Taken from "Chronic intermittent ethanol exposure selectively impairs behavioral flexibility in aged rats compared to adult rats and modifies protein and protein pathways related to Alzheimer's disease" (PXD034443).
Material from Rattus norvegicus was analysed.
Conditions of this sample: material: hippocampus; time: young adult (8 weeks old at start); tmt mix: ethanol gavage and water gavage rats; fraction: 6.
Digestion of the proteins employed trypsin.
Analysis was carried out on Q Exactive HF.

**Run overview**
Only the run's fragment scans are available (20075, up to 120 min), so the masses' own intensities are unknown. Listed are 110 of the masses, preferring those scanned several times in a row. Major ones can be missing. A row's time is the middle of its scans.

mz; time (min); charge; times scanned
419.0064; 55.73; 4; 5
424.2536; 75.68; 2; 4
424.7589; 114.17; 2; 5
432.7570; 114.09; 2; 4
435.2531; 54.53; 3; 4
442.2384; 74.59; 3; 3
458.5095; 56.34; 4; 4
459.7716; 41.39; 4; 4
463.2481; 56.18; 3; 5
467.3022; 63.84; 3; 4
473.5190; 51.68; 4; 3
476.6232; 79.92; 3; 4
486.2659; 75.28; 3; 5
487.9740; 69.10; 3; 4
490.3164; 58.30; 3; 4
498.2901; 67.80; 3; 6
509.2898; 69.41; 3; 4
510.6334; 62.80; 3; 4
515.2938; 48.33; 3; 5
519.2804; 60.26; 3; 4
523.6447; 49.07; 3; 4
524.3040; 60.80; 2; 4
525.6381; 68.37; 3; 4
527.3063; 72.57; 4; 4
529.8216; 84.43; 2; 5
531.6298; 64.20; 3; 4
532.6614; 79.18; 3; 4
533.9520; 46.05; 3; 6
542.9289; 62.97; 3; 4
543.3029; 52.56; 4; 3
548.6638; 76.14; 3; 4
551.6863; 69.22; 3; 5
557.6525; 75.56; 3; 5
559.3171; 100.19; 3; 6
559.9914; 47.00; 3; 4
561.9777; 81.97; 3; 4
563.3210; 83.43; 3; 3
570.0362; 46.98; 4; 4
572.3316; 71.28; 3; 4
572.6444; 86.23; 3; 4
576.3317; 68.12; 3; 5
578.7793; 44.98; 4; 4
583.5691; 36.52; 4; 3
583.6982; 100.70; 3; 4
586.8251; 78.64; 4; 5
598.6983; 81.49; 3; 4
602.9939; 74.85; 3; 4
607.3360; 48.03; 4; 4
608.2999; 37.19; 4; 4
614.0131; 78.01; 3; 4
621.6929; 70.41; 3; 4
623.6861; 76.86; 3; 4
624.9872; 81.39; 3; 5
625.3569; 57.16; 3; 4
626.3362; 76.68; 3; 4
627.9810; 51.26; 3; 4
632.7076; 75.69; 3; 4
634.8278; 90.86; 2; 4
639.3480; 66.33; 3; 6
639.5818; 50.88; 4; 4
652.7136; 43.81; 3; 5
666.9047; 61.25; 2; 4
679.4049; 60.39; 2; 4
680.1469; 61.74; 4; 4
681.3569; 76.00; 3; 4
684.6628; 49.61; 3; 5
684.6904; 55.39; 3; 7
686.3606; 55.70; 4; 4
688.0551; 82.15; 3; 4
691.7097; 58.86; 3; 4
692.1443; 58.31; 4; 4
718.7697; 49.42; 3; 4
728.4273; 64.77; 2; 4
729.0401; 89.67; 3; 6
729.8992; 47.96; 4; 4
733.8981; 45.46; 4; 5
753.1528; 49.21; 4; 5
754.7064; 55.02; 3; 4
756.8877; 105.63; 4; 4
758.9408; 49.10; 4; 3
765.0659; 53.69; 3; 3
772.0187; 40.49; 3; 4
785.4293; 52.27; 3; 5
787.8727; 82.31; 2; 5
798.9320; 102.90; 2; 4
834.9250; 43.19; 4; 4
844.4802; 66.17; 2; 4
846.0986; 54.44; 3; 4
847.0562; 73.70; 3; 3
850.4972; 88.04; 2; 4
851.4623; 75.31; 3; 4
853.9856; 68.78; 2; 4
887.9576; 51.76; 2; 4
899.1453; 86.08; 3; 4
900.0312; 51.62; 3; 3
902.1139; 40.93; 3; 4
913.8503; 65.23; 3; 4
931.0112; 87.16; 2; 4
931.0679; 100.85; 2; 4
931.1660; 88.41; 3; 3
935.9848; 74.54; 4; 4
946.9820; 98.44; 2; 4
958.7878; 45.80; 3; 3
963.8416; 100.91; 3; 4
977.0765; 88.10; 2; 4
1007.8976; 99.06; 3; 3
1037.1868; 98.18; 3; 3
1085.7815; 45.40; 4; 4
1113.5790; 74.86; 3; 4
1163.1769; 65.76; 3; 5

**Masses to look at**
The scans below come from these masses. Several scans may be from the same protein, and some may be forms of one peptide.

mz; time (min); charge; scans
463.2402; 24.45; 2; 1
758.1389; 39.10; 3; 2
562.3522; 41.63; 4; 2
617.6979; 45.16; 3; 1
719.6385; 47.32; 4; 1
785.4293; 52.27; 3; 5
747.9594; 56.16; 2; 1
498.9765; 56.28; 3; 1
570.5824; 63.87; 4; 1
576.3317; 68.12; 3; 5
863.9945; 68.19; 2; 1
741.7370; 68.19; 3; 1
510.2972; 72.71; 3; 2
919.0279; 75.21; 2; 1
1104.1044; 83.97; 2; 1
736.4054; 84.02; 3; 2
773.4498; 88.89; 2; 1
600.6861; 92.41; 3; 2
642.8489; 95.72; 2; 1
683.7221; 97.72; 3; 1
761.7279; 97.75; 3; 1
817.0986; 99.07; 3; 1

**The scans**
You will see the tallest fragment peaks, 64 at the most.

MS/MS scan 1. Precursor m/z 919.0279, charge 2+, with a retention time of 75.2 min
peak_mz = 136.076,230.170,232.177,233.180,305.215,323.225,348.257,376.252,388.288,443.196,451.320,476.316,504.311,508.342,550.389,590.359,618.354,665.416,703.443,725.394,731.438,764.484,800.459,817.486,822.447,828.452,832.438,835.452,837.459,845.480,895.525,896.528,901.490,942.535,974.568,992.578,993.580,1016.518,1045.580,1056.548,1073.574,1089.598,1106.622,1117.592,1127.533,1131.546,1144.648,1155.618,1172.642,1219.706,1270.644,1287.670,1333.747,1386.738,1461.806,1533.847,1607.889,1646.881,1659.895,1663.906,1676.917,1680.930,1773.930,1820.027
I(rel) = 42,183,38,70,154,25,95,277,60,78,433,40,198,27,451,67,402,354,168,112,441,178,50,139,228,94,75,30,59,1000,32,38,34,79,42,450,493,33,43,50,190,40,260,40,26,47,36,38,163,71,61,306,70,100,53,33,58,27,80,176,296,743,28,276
Sequences that fit:
* (+304.21)-AQNLNPMVDVK(+304.21) 99%
Protein: SUMO-activating enzyme subunit 1 (Sae1, Q6AXQ0)
Ion assignments: 451.320 y1; 550.389 y2; 665.416 y3; 764.484 y4; 895.525 y5; 992.578 y6; 1106.622 y7; 1219.706 y8; 1333.747 y9; 1461.806 y10; 376.252 b1; 504.311 b2; 618.354 b3; 731.438 b4; 845.480 b5; 942.535 b6; 1073.574 b7; 1172.642 b8; 1287.670 b9; 1386.738 b10; 974.568 y6-H2O; 1089.598 y7-NH3; 828.452 b5-NH3; 1056.548 b7-NH3; 1155.618 b8-NH3; 1270.644 b9-NH3; 348.257 a1; 476.316 a2; 590.359 a3; 703.443 a4; 817.486 a5; 1045.580 a7; 1144.648 a8; 443.196 PMVD internal; 305.215 intact tag; 993.580 y6 M+1

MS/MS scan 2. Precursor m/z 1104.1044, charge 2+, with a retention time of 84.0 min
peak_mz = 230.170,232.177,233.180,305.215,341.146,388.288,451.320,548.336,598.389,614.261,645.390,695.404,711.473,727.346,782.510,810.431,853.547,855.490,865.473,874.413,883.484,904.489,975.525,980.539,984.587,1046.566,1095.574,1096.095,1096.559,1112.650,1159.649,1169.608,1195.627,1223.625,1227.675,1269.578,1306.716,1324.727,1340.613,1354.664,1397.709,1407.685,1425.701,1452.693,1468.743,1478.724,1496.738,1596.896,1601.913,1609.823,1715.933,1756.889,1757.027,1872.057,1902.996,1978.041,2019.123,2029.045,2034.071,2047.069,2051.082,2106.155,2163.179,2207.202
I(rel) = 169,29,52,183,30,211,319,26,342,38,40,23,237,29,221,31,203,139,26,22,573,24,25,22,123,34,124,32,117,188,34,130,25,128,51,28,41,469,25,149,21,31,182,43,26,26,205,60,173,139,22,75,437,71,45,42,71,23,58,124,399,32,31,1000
Sequences that fit:
* TSFDK(+304.21)PDQMAALFK(+304.21) 99%
Protein: Nck-associated protein 1 (Nckap1, P55161)
Ion assignments: 451.320 y1; 598.389 y2; 711.473 y3; 782.510 y4; 853.547 y5; 984.587 y6; 1112.650 y7; 1227.675 y8; 1324.727 y9; 1757.027 y10; 1872.057 y11; 2019.123 y12; 2106.155 y13; 883.484 b5; 980.539 b6; 1095.574 b7; 1223.625 b8; 1354.664 b9; 1425.701 b10; 1496.738 b11; 1609.823 b12; 1756.889 b13; 1306.716 y9-H2O; 865.473 b5-H2O; 1407.685 b10-H2O; 1478.724 b11-H2O; 855.490 a5; 1195.627 a8; 1397.709 a10; 1468.743 a11; 2207.202 parent; 341.146 PDQ internal; 548.336 DK(+304.21) internal; 614.261 PDQMAA internal; 645.390 DK(+304.21)P internal; 695.404 FDK(+304.21) internal; 305.215 intact tag

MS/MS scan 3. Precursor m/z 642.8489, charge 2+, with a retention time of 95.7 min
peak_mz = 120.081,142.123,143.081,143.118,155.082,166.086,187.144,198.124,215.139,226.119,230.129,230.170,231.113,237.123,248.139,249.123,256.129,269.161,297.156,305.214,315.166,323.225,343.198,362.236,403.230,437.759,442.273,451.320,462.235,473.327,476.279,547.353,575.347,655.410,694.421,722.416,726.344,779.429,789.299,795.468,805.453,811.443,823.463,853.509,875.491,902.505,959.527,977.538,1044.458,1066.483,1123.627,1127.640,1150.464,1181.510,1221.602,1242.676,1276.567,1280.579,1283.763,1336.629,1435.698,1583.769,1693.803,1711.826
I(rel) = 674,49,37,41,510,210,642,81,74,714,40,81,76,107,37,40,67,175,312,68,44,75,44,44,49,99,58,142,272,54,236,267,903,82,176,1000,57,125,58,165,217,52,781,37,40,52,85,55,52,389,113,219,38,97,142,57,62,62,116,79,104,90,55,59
Sequences that fit: not identified

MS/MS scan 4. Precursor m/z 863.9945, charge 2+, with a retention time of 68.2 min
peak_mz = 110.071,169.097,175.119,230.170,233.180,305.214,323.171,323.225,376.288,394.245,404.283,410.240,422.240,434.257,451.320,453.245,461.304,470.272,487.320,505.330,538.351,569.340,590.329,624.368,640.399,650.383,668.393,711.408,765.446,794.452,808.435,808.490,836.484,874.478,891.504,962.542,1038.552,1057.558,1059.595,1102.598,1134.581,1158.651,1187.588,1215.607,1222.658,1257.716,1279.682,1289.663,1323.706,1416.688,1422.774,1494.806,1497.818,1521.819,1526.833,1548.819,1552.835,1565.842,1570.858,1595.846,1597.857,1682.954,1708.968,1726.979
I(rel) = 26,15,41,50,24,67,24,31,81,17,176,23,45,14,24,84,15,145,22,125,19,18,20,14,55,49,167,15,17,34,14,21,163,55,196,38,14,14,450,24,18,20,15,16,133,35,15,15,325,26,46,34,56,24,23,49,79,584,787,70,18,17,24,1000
Sequences that fit:
* (+304.21)-VTYPAPPQVPPTR 99%
Protein: Disks large homolog 3 (Dlg3, Q62936)
Ion assignments: 175.119 y1; 470.272 y4; 569.340 y5; 794.452 y7; 891.504 y8; 962.542 y9; 1059.595 y10; 1222.658 y11; 1323.706 y12; 404.283 b1; 505.330 b2; 668.393 b3; 765.446 b4; 836.484 b5; 1158.651 b8; 1257.716 b9; 453.245 y4-NH3; 874.478 y8-NH3; 487.320 b2-H2O; 650.383 b3-H2O; 376.288 a1; 640.399 a3; 808.490 a5; 1726.979 parent; 169.097 PA internal; 323.171 PPQ internal; 422.240 PPQV internal; 590.329 PAPPQV internal; 305.214 intact tag

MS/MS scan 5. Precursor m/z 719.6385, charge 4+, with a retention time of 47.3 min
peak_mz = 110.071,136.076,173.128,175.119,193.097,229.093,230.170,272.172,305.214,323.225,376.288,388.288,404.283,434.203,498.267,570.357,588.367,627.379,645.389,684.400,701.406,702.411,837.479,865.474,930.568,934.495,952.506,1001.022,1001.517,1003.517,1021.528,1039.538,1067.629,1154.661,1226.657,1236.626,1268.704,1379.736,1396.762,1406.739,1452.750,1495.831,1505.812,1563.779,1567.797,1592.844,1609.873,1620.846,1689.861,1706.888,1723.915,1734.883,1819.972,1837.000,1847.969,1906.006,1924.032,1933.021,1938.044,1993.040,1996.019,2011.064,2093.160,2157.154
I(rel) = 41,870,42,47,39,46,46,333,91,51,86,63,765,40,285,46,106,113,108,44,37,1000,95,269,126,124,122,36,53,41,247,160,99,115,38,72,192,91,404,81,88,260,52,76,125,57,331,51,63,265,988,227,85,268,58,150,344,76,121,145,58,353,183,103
Sequences that fit:
* (+304.21)-VPSGGYSSINNVQNSHK(+304.21)PEPR 99%
Protein: Endoplasmic reticulum mannosyl-oligosaccharide 1,2-alpha-mannosidase (Man1b1, B2GUY0)
Ion assignments: 175.119 y1; 272.172 y2; 498.267 y4; 930.568 y5; 1067.629 y6; 1154.661 y7; 1268.704 y8; 1396.762 y9; 1495.831 y10; 1609.873 y11; 1723.915 y12; 1837.000 y13; 1924.032 y14; 2011.064 y15; 1236.626 y20++; 404.283 b1; 588.367 b3; 645.389 b4; 702.411 b5; 865.474 b6; 952.506 b7; 1039.538 b8; 1379.736 y9-NH3; 1592.844 y11-NH3; 1706.888 y12-NH3; 1819.972 y13-NH3; 1906.006 y14-H2O; 1993.040 y15-H2O; 570.357 b3-H2O; 627.379 b4-H2O; 684.400 b5-H2O; 934.495 b7-H2O; 1021.528 b8-H2O; 376.288 a1; 837.479 a6; 229.093 NN internal; 110.071 imm H; 136.076 imm Y; 305.214 intact tag

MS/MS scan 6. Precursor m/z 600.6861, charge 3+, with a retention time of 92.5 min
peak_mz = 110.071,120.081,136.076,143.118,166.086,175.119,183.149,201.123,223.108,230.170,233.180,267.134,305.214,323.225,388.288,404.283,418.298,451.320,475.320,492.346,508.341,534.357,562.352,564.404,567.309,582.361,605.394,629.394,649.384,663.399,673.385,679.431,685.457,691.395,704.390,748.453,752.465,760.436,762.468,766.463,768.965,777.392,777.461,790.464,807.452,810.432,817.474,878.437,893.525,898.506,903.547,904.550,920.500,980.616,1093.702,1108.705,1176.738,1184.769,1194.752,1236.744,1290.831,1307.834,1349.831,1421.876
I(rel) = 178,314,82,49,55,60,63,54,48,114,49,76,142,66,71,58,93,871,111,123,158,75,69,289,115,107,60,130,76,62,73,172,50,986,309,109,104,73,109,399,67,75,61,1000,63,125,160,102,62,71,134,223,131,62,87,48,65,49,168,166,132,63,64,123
Sequences that fit:
* (+304.21)-LGSEVLMSDLK(+304.21) 99%
Protein: SLIT and NTRK-like family, member 1 (Slitrk1, D3Z8D8)
Ion assignments: 451.320 y1; 564.404 y2; 679.431 y3; 766.463 y4; 418.298 b1; 475.320 b2; 562.352 b3; 691.395 b4; 790.464 b5; 903.547 b6; 748.453 y4-H2O; 673.385 b4-H2O; 534.357 a3; 663.399 a4; 762.468 a5; 305.214 intact tag

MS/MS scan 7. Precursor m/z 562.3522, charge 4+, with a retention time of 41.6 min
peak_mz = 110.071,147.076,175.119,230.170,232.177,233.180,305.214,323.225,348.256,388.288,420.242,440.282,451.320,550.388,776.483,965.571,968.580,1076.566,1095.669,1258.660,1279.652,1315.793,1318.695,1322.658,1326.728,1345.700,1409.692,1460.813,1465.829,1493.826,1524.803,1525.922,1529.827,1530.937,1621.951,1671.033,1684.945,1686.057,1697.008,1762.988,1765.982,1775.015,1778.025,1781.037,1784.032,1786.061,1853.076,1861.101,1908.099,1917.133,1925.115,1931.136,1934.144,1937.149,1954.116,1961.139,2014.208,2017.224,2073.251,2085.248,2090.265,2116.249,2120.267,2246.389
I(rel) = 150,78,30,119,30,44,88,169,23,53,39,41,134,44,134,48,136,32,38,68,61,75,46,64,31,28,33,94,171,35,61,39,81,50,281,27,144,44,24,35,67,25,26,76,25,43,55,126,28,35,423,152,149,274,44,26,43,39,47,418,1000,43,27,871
Sequences that fit:
* (+304.21)-DEGK(+304.21)K(+304.21)PEVK(+304.21) 90%
Protein: PC4 and SFRS1-interacting protein (Psip1, Q812D1)
Ion assignments: 451.320 y1; 550.388 y2; 776.483 y4; 420.242 b1; 1697.008 b7; 2246.389 parent; 305.214 intact tag

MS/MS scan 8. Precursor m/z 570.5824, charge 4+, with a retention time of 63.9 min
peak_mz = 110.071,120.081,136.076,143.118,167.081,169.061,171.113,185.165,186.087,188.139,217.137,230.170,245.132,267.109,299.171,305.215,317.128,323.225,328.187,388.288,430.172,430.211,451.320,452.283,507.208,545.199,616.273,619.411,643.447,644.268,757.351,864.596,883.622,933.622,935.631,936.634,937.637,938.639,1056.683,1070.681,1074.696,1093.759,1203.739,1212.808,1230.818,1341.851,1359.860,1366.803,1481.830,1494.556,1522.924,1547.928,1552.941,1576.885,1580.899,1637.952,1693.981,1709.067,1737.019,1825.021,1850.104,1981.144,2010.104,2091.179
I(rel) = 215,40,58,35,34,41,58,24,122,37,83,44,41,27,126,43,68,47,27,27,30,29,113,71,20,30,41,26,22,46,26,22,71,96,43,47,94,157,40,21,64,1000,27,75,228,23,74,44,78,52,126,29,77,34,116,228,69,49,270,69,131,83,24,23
Sequences that fit:
* LGQMIVDYEHPLK(+304.21)K(+304.21) 99%
Protein: Nck-associated protein 1 (Nckap1, P55161)
Ion assignments: 451.320 y1; 883.622 y2; 1093.759 y4; 1230.818 y5; 1359.860 y6; 1522.924 y7; 1637.952 y8; 1737.019 y9; 1850.104 y10; 1981.144 y11; 171.113 b2; 299.171 b3; 430.211 b4; 1341.851 y6-H2O; 2091.179 y12-H2O; 143.118 a2; 186.087 GQ internal; 217.137 MI-CO internal; 245.132 MI internal; 267.109 EH internal; 317.128 GQM internal; 328.187 IVD internal; 430.172 YEH internal; 507.208 VDYE internal; 545.199 DYEH internal; 643.447 PLK(+304.21) internal; 110.071 imm H; 136.076 imm Y; 305.215 intact tag

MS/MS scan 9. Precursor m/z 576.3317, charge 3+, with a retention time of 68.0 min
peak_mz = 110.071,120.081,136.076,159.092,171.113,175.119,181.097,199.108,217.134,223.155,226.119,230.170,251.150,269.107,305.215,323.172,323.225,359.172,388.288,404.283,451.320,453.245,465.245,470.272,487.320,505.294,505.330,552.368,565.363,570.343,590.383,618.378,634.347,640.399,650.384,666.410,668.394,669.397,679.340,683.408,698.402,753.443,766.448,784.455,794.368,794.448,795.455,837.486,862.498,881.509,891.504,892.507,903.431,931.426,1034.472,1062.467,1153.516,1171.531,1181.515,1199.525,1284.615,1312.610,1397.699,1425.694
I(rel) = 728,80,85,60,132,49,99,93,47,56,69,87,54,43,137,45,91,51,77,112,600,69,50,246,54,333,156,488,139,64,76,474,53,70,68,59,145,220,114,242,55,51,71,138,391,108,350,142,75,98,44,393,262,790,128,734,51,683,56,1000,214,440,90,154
Same neutral mass as scan 4, at another charge and at about the same time. The peaks in common include that scan's b1, b2, b3, y1, y4, y7 and y8.
Sequences that fit:
* (+304.21)-VTYPAPPQVPPTR 90%
Protein: Disks large homolog 3 (Dlg3, Q62936)
Ion assignments: 175.119 y1; 470.272 y4; 794.448 y7; 891.504 y8; 404.283 b1; 505.330 b2; 668.394 b3; 453.245 y4-NH3; 487.320 b2-H2O; 650.384 b3-H2O; 640.399 a3; 136.076 imm Y; 305.215 intact tag

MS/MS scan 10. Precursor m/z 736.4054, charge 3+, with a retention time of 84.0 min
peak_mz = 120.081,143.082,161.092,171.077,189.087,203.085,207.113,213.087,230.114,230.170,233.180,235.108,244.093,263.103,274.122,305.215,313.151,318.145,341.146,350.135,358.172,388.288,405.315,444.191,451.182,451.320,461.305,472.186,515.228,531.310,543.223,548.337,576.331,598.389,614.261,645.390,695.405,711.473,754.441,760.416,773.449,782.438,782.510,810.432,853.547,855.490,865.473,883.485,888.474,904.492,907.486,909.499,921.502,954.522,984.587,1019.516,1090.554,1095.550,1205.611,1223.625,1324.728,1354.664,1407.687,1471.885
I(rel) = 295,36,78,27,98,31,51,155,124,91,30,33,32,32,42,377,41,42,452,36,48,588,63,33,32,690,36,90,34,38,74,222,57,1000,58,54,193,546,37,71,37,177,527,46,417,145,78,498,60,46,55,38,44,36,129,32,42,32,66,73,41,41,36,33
The same neutral mass as scan 2, in a different charge state and at about the same time. Recurring here: scan 2's b9, y1, y2, y3, y4, y5, y6 and y9.
Sequences that fit:
* TSFDK(+304.21)PDQMAALFK(+304.21) 99%
Protein: Nck-associated protein 1 (Nckap1, P55161)
Ion assignments: 451.320 y1; 598.389 y2; 711.473 y3; 782.510 y4; 853.547 y5; 984.587 y6; 1324.728 y9; 189.087 b2; 451.182 b4; 883.485 b5; 1223.625 b8; 1354.664 b9; 171.077 b2-H2O; 318.145 b3-H2O; 865.473 b5-H2O; 1205.611 b8-H2O; 1407.687 b10-H2O; 161.092 a2; 855.490 a5; 143.082 AA internal; 203.085 MA internal; 207.113 SF-CO internal; 213.087 PD internal; 235.108 SF internal; 244.093 DQ internal; 263.103 FD internal; 274.122 MAA internal; 341.146 PDQ internal; 350.135 SFD internal; 472.186 PDQM internal; 543.223 PDQMA internal; 548.337 DK(+304.21) internal; 614.261 PDQMAA internal; 645.390 DK(+304.21)P internal; 695.405 FDK(+304.21) internal; 760.416 DK(+304.21)PD internal; 773.449 K(+304.21)PDQ internal; 782.438 SFDK(+304.21) internal; 120.081 imm F; 305.215 intact tag

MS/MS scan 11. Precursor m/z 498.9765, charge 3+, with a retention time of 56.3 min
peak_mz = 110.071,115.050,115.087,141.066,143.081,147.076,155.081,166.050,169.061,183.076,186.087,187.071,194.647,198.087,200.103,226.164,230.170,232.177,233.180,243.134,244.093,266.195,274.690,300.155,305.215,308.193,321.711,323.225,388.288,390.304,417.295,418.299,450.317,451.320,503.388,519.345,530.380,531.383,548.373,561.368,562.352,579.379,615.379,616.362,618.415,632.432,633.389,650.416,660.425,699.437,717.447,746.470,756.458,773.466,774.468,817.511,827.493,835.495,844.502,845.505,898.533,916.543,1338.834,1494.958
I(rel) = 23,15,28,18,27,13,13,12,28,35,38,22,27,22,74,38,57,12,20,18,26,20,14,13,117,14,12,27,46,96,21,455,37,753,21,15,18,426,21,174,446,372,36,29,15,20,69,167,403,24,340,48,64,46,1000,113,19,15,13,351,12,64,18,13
Sequences that fit:
* (+304.21)-IIEGGAAQK(+304.21) 99%
Protein: Disks large homolog 3 (Dlg3, Q62936)
Ion assignments: 451.320 y1; 226.164 y1++; 579.379 y2; 650.416 y3; 835.495 y6; 418.299 b1; 531.383 b2; 660.425 b3; 717.447 b4; 774.468 b5; 845.505 b6; 916.543 b7; 561.368 y2-H2O; 562.352 y2-NH3; 633.389 y3-NH3; 699.437 b4-H2O; 756.458 b5-H2O; 827.493 b6-H2O; 898.533 b7-H2O; 390.304 a1; 503.388 a2; 632.432 a3; 746.470 a5; 817.511 a6; 115.050 GG internal; 115.087 AA-CO internal; 143.081 AA internal; 169.061 EG-H2O internal; 186.087 GGA internal; 187.071 EG internal; 200.103 AQ internal; 243.134 IE internal; 244.093 EGG internal; 300.155 IEG internal; 305.215 intact tag

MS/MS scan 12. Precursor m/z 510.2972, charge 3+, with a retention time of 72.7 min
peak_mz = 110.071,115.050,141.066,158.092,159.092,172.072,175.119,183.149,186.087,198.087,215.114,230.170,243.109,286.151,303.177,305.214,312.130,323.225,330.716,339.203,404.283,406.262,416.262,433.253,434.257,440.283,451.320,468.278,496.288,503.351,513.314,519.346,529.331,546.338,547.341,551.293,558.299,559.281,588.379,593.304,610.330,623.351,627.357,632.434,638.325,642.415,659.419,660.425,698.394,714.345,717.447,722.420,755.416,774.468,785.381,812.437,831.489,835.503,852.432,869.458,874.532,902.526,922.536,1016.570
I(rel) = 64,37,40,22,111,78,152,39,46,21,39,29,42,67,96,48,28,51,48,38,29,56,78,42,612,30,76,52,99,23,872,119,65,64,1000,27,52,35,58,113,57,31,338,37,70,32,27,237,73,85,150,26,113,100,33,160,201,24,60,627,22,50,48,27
Sequences that fit:
* (+304.21)-ELLGGGANPLQR 99%
Protein: Mitochondrial disaggregase (Clpb, Q9WTT2)
Ion assignments: 175.119 y1; 303.177 y2; 416.262 y3; 513.314 y4; 627.357 y5; 698.394 y6; 755.416 y7; 812.437 y8; 869.458 y9; 434.257 b1; 547.341 b2; 660.425 b3; 717.447 b4; 774.468 b5; 831.489 b6; 902.526 b7; 1016.570 b8; 158.092 y1-NH3; 286.151 y2-NH3; 496.288 y4-NH3; 610.330 y5-NH3; 852.432 y9-NH3; 529.331 b2-H2O; 642.415 b3-H2O; 406.262 a1; 519.346 a2; 632.434 a3; 874.532 a7; 115.050 GG internal; 172.072 GGG internal; 186.087 AN internal; 243.109 GAN internal; 339.203 PLQ internal; 305.214 intact tag

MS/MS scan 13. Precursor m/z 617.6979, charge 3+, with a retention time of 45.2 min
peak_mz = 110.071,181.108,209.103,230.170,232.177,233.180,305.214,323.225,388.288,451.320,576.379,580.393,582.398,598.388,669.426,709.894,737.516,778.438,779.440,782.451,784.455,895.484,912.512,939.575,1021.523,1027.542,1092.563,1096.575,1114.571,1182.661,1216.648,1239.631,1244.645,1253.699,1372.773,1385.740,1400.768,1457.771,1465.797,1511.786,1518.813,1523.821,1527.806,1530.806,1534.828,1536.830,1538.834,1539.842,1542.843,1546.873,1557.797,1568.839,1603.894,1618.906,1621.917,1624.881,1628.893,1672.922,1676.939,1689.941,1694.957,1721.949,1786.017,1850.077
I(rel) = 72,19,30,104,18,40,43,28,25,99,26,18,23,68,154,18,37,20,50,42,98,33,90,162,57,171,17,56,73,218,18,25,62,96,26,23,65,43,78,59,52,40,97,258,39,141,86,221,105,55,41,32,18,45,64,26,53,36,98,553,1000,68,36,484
Sequences that fit:
* (+304.21)-K(+304.21)SDQDAFK(+304.21) 99%
Protein: Solute carrier family 12 member 2 (Slc12a2, E9PTX9)
Ion assignments: 451.320 y1; 598.388 y2; 669.426 y3; 784.455 y4; 912.512 y5; 1027.542 y6; 1114.571 y7; 737.516 b1; 939.575 b3; 1182.661 b5; 1253.699 b6; 1400.768 b7; 895.484 y5-NH3; 1372.773 a7; 305.214 intact tag

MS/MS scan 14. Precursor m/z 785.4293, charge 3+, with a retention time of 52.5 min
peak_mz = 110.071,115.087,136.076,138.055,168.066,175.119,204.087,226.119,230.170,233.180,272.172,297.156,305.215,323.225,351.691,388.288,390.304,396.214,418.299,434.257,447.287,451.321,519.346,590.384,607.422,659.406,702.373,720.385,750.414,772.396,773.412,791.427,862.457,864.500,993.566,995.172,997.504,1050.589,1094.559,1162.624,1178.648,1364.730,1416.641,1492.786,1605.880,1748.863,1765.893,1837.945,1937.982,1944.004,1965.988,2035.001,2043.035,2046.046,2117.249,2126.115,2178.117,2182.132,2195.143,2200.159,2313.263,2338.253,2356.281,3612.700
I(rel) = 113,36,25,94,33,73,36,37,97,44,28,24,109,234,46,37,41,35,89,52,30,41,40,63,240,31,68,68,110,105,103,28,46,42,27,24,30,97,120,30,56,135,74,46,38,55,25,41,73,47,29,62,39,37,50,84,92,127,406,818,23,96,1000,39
Sequences that fit:
* (+304.21)-LTAC(+57.02)LQGQQGAEADK(+304.21)R 90%
Protein: Rho GTPase-activating protein 44 (Arhgap44, F1LQX4)
Ion assignments: 175.119 y1; 607.422 y2; 993.566 y6; 1050.589 y7; 1178.648 y8; 418.299 b1; 519.346 b2; 590.384 b3; 750.414 b4; 390.304 a1; 305.215 intact tag

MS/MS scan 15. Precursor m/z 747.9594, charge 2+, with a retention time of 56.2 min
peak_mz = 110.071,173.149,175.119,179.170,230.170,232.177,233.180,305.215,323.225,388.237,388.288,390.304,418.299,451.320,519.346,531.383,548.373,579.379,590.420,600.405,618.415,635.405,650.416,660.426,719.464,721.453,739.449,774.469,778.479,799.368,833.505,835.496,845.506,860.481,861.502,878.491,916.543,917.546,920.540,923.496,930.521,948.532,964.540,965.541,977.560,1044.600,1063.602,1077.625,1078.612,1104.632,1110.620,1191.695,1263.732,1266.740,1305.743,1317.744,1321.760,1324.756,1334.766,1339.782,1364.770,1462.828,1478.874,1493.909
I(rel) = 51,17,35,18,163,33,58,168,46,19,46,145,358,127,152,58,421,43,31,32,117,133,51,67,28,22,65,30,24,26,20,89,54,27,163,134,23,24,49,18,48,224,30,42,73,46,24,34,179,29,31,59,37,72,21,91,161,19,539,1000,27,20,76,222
Same neutral mass as scan 11, at another charge and at about the same time. Recurring here: that scan's b3, b5, b6, b7, y1, y2, y3 and y6.
Sequences that fit:
* (+304.21)-IIEGGAAQK(+304.21) 99%
Protein: Disks large homolog 3 (Dlg3, Q62936)
Ion assignments: 451.320 y1; 579.379 y2; 650.416 y3; 721.453 y4; 778.479 y5; 835.496 y6; 964.540 y7; 1077.625 y8; 418.299 b1; 531.383 b2; 660.426 b3; 774.469 b5; 845.506 b6; 916.543 b7; 1044.600 b8; 390.304 a1; 739.449 parent-NH3++; 305.215 intact tag; 917.546 b7 M+1

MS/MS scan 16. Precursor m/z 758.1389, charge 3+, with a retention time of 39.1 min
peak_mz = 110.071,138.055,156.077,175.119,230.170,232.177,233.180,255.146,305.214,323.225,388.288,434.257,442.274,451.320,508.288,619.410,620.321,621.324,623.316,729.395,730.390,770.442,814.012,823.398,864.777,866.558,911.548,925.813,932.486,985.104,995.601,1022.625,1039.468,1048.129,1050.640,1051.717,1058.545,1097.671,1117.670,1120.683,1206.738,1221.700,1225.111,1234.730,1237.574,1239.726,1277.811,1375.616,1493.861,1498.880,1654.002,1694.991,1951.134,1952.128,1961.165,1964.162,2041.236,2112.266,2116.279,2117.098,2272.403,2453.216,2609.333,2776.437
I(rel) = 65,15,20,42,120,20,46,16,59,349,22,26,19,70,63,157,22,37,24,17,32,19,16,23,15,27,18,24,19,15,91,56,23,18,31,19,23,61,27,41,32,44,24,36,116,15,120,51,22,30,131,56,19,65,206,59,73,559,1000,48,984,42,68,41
Sequences that fit:
* (+304.21)-EK(+304.21)EPEK(+304.21)PAK(+304.21) 90%
Protein: Small ArfGAP 1 (Smap1, A0ABK0L9X6)
Ion assignments: 451.320 y1; 619.410 y3; 1051.717 y4; 1277.811 y6; 434.257 b1; 866.558 b2; 995.601 b3; 1221.700 b5; 1654.002 b6; 911.548 b8++; 2272.403 parent; 305.214 intact tag

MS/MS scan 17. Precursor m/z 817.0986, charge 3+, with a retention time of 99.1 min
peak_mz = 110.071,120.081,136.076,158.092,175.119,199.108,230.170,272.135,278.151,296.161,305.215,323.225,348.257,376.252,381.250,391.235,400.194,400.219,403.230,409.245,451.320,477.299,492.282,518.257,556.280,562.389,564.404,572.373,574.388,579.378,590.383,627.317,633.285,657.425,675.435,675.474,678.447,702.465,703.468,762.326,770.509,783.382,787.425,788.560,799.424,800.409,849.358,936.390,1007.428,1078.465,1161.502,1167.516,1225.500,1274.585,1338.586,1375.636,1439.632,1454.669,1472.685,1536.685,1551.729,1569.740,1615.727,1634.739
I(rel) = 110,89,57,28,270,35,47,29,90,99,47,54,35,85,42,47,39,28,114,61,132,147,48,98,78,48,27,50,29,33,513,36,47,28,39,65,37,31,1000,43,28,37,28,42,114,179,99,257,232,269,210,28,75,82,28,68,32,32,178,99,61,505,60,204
Sequences that fit:
* (+304.21)-ATLLLPPTLM(+15.99)AASSEDDIDR 99%
Protein: Phosphatase and actin regulator 1 (Phactr1, P62024)
Ion assignments: 175.119 y1; 403.230 y3; 518.257 y4; 633.285 y5; 762.326 y6; 849.358 y7; 936.390 y8; 1007.428 y9; 1078.465 y10; 1225.500 y11; 1338.586 y12; 1439.632 y13; 1536.685 y14; 376.252 b1; 477.299 b2; 590.383 b3; 703.468 b4; 158.092 y1-NH3; 272.135 y2-H2O; 1161.502 y11-CH4SO; 1274.585 y12-CH4SO; 1375.636 y13-CH4SO; 1472.685 y14-CH4SO; 1569.740 y15-CH4SO; 1615.727 y15-H2O; 572.373 b3-H2O; 348.257 a1; 562.389 a3; 675.474 a4; 199.108 PT internal; 278.151 PPT-H2O internal; 296.161 PPT internal; 409.245 LPPT internal; 556.280 PPTLM(+15.99) internal; 627.317 PPTLM(+15.99)A internal; 305.215 intact tag

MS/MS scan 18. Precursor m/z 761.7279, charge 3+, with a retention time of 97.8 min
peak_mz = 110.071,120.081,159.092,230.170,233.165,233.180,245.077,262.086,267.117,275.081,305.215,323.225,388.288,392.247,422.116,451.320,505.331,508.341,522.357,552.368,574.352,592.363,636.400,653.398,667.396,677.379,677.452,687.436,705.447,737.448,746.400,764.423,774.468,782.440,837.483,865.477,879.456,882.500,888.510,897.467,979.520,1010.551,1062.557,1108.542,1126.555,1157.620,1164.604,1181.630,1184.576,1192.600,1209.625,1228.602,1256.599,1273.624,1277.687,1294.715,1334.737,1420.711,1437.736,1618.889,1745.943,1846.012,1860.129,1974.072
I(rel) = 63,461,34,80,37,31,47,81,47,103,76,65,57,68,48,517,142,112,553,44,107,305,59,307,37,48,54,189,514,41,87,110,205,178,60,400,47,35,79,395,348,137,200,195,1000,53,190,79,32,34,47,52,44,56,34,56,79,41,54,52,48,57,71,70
Sequences that fit:
* (+304.21)-SLSLC(+57.02)NM(+15.99)FLDEMAK(+304.21) 99%
Protein: Nck-associated protein 1 (Nckap1, P55161)
Ion assignments: 451.320 y1; 522.357 y2; 653.398 y3; 782.440 y4; 897.467 y5; 1010.551 y6; 1157.620 y7; 392.247 b1; 505.331 b2; 592.363 b3; 705.447 b4; 865.477 b5; 979.520 b6; 1126.555 b7; 1273.624 b8; 764.423 y4-H2O; 879.456 y5-H2O; 574.352 b3-H2O; 687.436 b4-H2O; 1062.557 b7-CH4SO; 1108.542 b7-H2O; 1209.625 b8-CH4SO; 1256.599 b8-NH3; 1437.736 b10-CH4SO; 677.452 a4; 837.483 a5; 245.077 DE internal; 262.086 NM(+15.99) internal; 275.081 C(+57.02)N internal; 422.116 C(+57.02)NM(+15.99) internal; 120.081 imm F; 305.215 intact tag

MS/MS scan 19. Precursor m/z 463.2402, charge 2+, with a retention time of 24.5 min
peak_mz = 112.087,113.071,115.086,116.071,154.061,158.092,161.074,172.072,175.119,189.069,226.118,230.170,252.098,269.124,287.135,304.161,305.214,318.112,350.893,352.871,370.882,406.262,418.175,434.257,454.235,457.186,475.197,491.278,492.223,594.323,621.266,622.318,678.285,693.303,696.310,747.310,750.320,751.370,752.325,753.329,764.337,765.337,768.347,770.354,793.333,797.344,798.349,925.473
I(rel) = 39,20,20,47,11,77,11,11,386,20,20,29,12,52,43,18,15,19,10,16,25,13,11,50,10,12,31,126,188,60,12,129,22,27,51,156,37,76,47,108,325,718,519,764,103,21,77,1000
Sequences that fit: unknown

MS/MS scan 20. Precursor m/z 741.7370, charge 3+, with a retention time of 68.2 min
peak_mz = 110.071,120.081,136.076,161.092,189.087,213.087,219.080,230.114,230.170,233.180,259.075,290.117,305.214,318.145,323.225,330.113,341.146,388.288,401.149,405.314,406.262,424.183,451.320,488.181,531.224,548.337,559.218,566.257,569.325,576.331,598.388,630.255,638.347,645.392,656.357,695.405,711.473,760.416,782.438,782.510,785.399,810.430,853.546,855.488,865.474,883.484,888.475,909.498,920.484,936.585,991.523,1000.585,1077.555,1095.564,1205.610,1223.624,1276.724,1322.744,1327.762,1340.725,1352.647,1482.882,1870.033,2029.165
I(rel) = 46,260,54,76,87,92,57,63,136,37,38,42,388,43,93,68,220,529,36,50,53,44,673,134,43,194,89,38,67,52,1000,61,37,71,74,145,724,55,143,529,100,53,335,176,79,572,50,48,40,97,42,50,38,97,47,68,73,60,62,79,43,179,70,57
Compared with scan 10, the neutral mass is about 15.99 Da heavier. Shared peaks include scan 10's b2, b5, b8, y1, y2, y3, y4 and y5. Moved by the same mass: that scan's y6 to 1000.585, y9 to 1340.725.
Sequences that fit:
* TSFDK(+304.21)PDQM(+15.99)AALFK(+304.21) 99%
Protein: Nck-associated protein 1 (Nckap1, P55161)
Ion assignments: 451.320 y1; 598.388 y2; 711.473 y3; 782.510 y4; 853.546 y5; 1000.585 y6; 1340.725 y9; 189.087 b2; 883.484 b5; 1095.564 b7; 1223.624 b8; 936.585 y6-CH4SO; 1276.724 y9-CH4SO; 1870.033 y11-H2O; 318.145 b3-H2O; 865.474 b5-H2O; 1077.555 b7-H2O; 1205.610 b8-H2O; 1352.647 b9-H2O; 161.092 a2; 855.488 a5; 213.087 PD internal; 219.080 M(+15.99)A internal; 290.117 M(+15.99)AA internal; 341.146 PDQ internal; 488.181 PDQM(+15.99) internal; 548.337 DK(+304.21) internal; 559.218 PDQM(+15.99)A internal; 630.255 PDQM(+15.99)AA internal; 645.392 DK(+304.21)P internal; 695.405 FDK(+304.21) internal; 760.416 DK(+304.21)PD internal; 782.438 SFDK(+304.21) internal; 120.081 imm F; 305.214 intact tag

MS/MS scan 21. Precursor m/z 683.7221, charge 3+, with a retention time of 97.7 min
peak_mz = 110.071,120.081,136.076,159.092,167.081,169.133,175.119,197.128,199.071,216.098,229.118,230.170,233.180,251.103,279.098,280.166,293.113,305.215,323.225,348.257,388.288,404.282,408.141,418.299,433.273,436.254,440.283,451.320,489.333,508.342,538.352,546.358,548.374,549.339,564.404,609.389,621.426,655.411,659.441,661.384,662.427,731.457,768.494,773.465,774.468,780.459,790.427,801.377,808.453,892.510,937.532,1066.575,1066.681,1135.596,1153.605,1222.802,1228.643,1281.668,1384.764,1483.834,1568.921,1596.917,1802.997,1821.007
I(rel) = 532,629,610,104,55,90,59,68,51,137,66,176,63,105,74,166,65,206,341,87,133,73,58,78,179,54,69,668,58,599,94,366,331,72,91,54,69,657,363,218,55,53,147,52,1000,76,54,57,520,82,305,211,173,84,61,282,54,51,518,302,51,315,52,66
Sequences that fit:
* (+304.21)-QLIDYESQLFGK(+304.21) 99%
Protein: Dual specificity phosphatase 14 (Dusp14, F7FIZ9)
Ion assignments: 451.320 y1; 508.342 y2; 655.411 y3; 768.494 y4; 433.273 b1; 546.358 b2; 659.441 b3; 774.468 b4; 937.532 b5; 1066.575 b6; 1153.605 b7; 1281.668 b8; 1135.596 b7-H2O; 216.098 SQ internal; 229.118 ID internal; 251.103 DY-CO internal; 279.098 DY internal; 293.113 YE internal; 408.141 DYE internal; 120.081 imm F; 136.076 imm Y; 305.215 intact tag

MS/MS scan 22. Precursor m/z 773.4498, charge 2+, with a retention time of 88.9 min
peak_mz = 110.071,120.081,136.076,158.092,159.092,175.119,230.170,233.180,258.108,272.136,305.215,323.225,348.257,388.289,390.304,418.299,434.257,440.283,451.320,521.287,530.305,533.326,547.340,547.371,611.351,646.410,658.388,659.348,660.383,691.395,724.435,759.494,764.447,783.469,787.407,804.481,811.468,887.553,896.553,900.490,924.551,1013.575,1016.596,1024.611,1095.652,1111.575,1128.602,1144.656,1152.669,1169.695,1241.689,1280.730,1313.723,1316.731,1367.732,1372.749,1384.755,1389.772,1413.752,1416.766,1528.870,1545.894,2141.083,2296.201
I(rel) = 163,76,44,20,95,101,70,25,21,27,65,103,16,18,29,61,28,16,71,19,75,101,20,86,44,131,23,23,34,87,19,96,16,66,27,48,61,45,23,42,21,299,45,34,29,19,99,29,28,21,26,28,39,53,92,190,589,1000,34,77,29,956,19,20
Sequences that fit:
* (+304.21)-LDLLQEQLNR 99%
Protein: Voltage-gated inwardly rectifying potassium channel KCNH7 (Kcnh7, O54852)
Ion assignments: 175.119 y1; 530.305 y4; 659.348 y5; 787.407 y6; 900.490 y7; 1013.575 y8; 1128.602 y9; 418.299 b1; 533.326 b2; 646.410 b3; 759.494 b4; 887.553 b5; 1016.596 b6; 1144.656 b7; 158.092 y1-NH3; 272.136 y2-NH3; 1111.575 y9-NH3; 390.304 a1; 764.447 parent-H2O++; 1545.894 parent; 305.215 intact tag

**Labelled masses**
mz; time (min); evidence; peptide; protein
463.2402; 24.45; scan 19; unknown; -
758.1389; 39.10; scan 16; (+304.21)-EK(+304.21)EPEK(+304.21)PAK(+304.21); Smap1
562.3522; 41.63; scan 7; (+304.21)-DEGK(+304.21)K(+304.21)PEVK(+304.21); Psip1
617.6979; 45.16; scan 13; (+304.21)-K(+304.21)SDQDAFK(+304.21); Slc12a2
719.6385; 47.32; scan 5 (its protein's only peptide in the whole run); (+304.21)-VPSGGYSSINNVQNSHK(+304.21)PEPR; Man1b1 (rests on one peptide)
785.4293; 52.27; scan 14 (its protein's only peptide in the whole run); (+304.21)-LTAC(+57.02)LQGQQGAEADK(+304.21)R; Arhgap44 (rests on one peptide)
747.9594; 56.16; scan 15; (+304.21)-IIEGGAAQK(+304.21); Dlg3
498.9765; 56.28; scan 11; (+304.21)-IIEGGAAQK(+304.21); Dlg3
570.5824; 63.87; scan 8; LGQMIVDYEHPLK(+304.21)K(+304.21); Nckap1
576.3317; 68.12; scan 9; (+304.21)-VTYPAPPQVPPTR; Dlg3
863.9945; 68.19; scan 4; (+304.21)-VTYPAPPQVPPTR; Dlg3
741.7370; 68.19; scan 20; TSFDK(+304.21)PDQM(+15.99)AALFK(+304.21); Nckap1
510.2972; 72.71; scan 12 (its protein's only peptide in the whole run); (+304.21)-ELLGGGANPLQR; Clpb (rests on one peptide)
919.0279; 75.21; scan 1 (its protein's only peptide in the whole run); (+304.21)-AQNLNPMVDVK(+304.21); Sae1 (rests on one peptide)
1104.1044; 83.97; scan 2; TSFDK(+304.21)PDQMAALFK(+304.21); Nckap1
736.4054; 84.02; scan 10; TSFDK(+304.21)PDQMAALFK(+304.21); Nckap1
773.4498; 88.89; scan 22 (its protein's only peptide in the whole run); (+304.21)-LDLLQEQLNR; Kcnh7 (rests on one peptide)
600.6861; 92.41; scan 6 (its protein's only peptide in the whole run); (+304.21)-LGSEVLMSDLK(+304.21); Slitrk1 (rests on one peptide)
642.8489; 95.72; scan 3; unknown; -
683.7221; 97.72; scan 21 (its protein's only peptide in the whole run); (+304.21)-QLIDYESQLFGK(+304.21); Dusp14 (rests on one peptide)
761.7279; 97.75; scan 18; (+304.21)-SLSLC(+57.02)NM(+15.99)FLDEMAK(+304.21); Nckap1
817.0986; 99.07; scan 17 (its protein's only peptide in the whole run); (+304.21)-ATLLLPPTLM(+15.99)AASSEDDIDR; Phactr1 (rests on one peptide)

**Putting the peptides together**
- Scans 2, 8, 10, 18 and 20: 3 peptides of Nck-associated protein 1 (Nckap1, P55161). These scans cover residues 178-191, 595-608 and 882-895 of its 1128 residues.
- Scans 4, 9, 11 and 15: 2 peptides of Disks large homolog 3 (Dlg3, Q62936). These scans cover residues 278-286 and 372-384 of its 849 residues.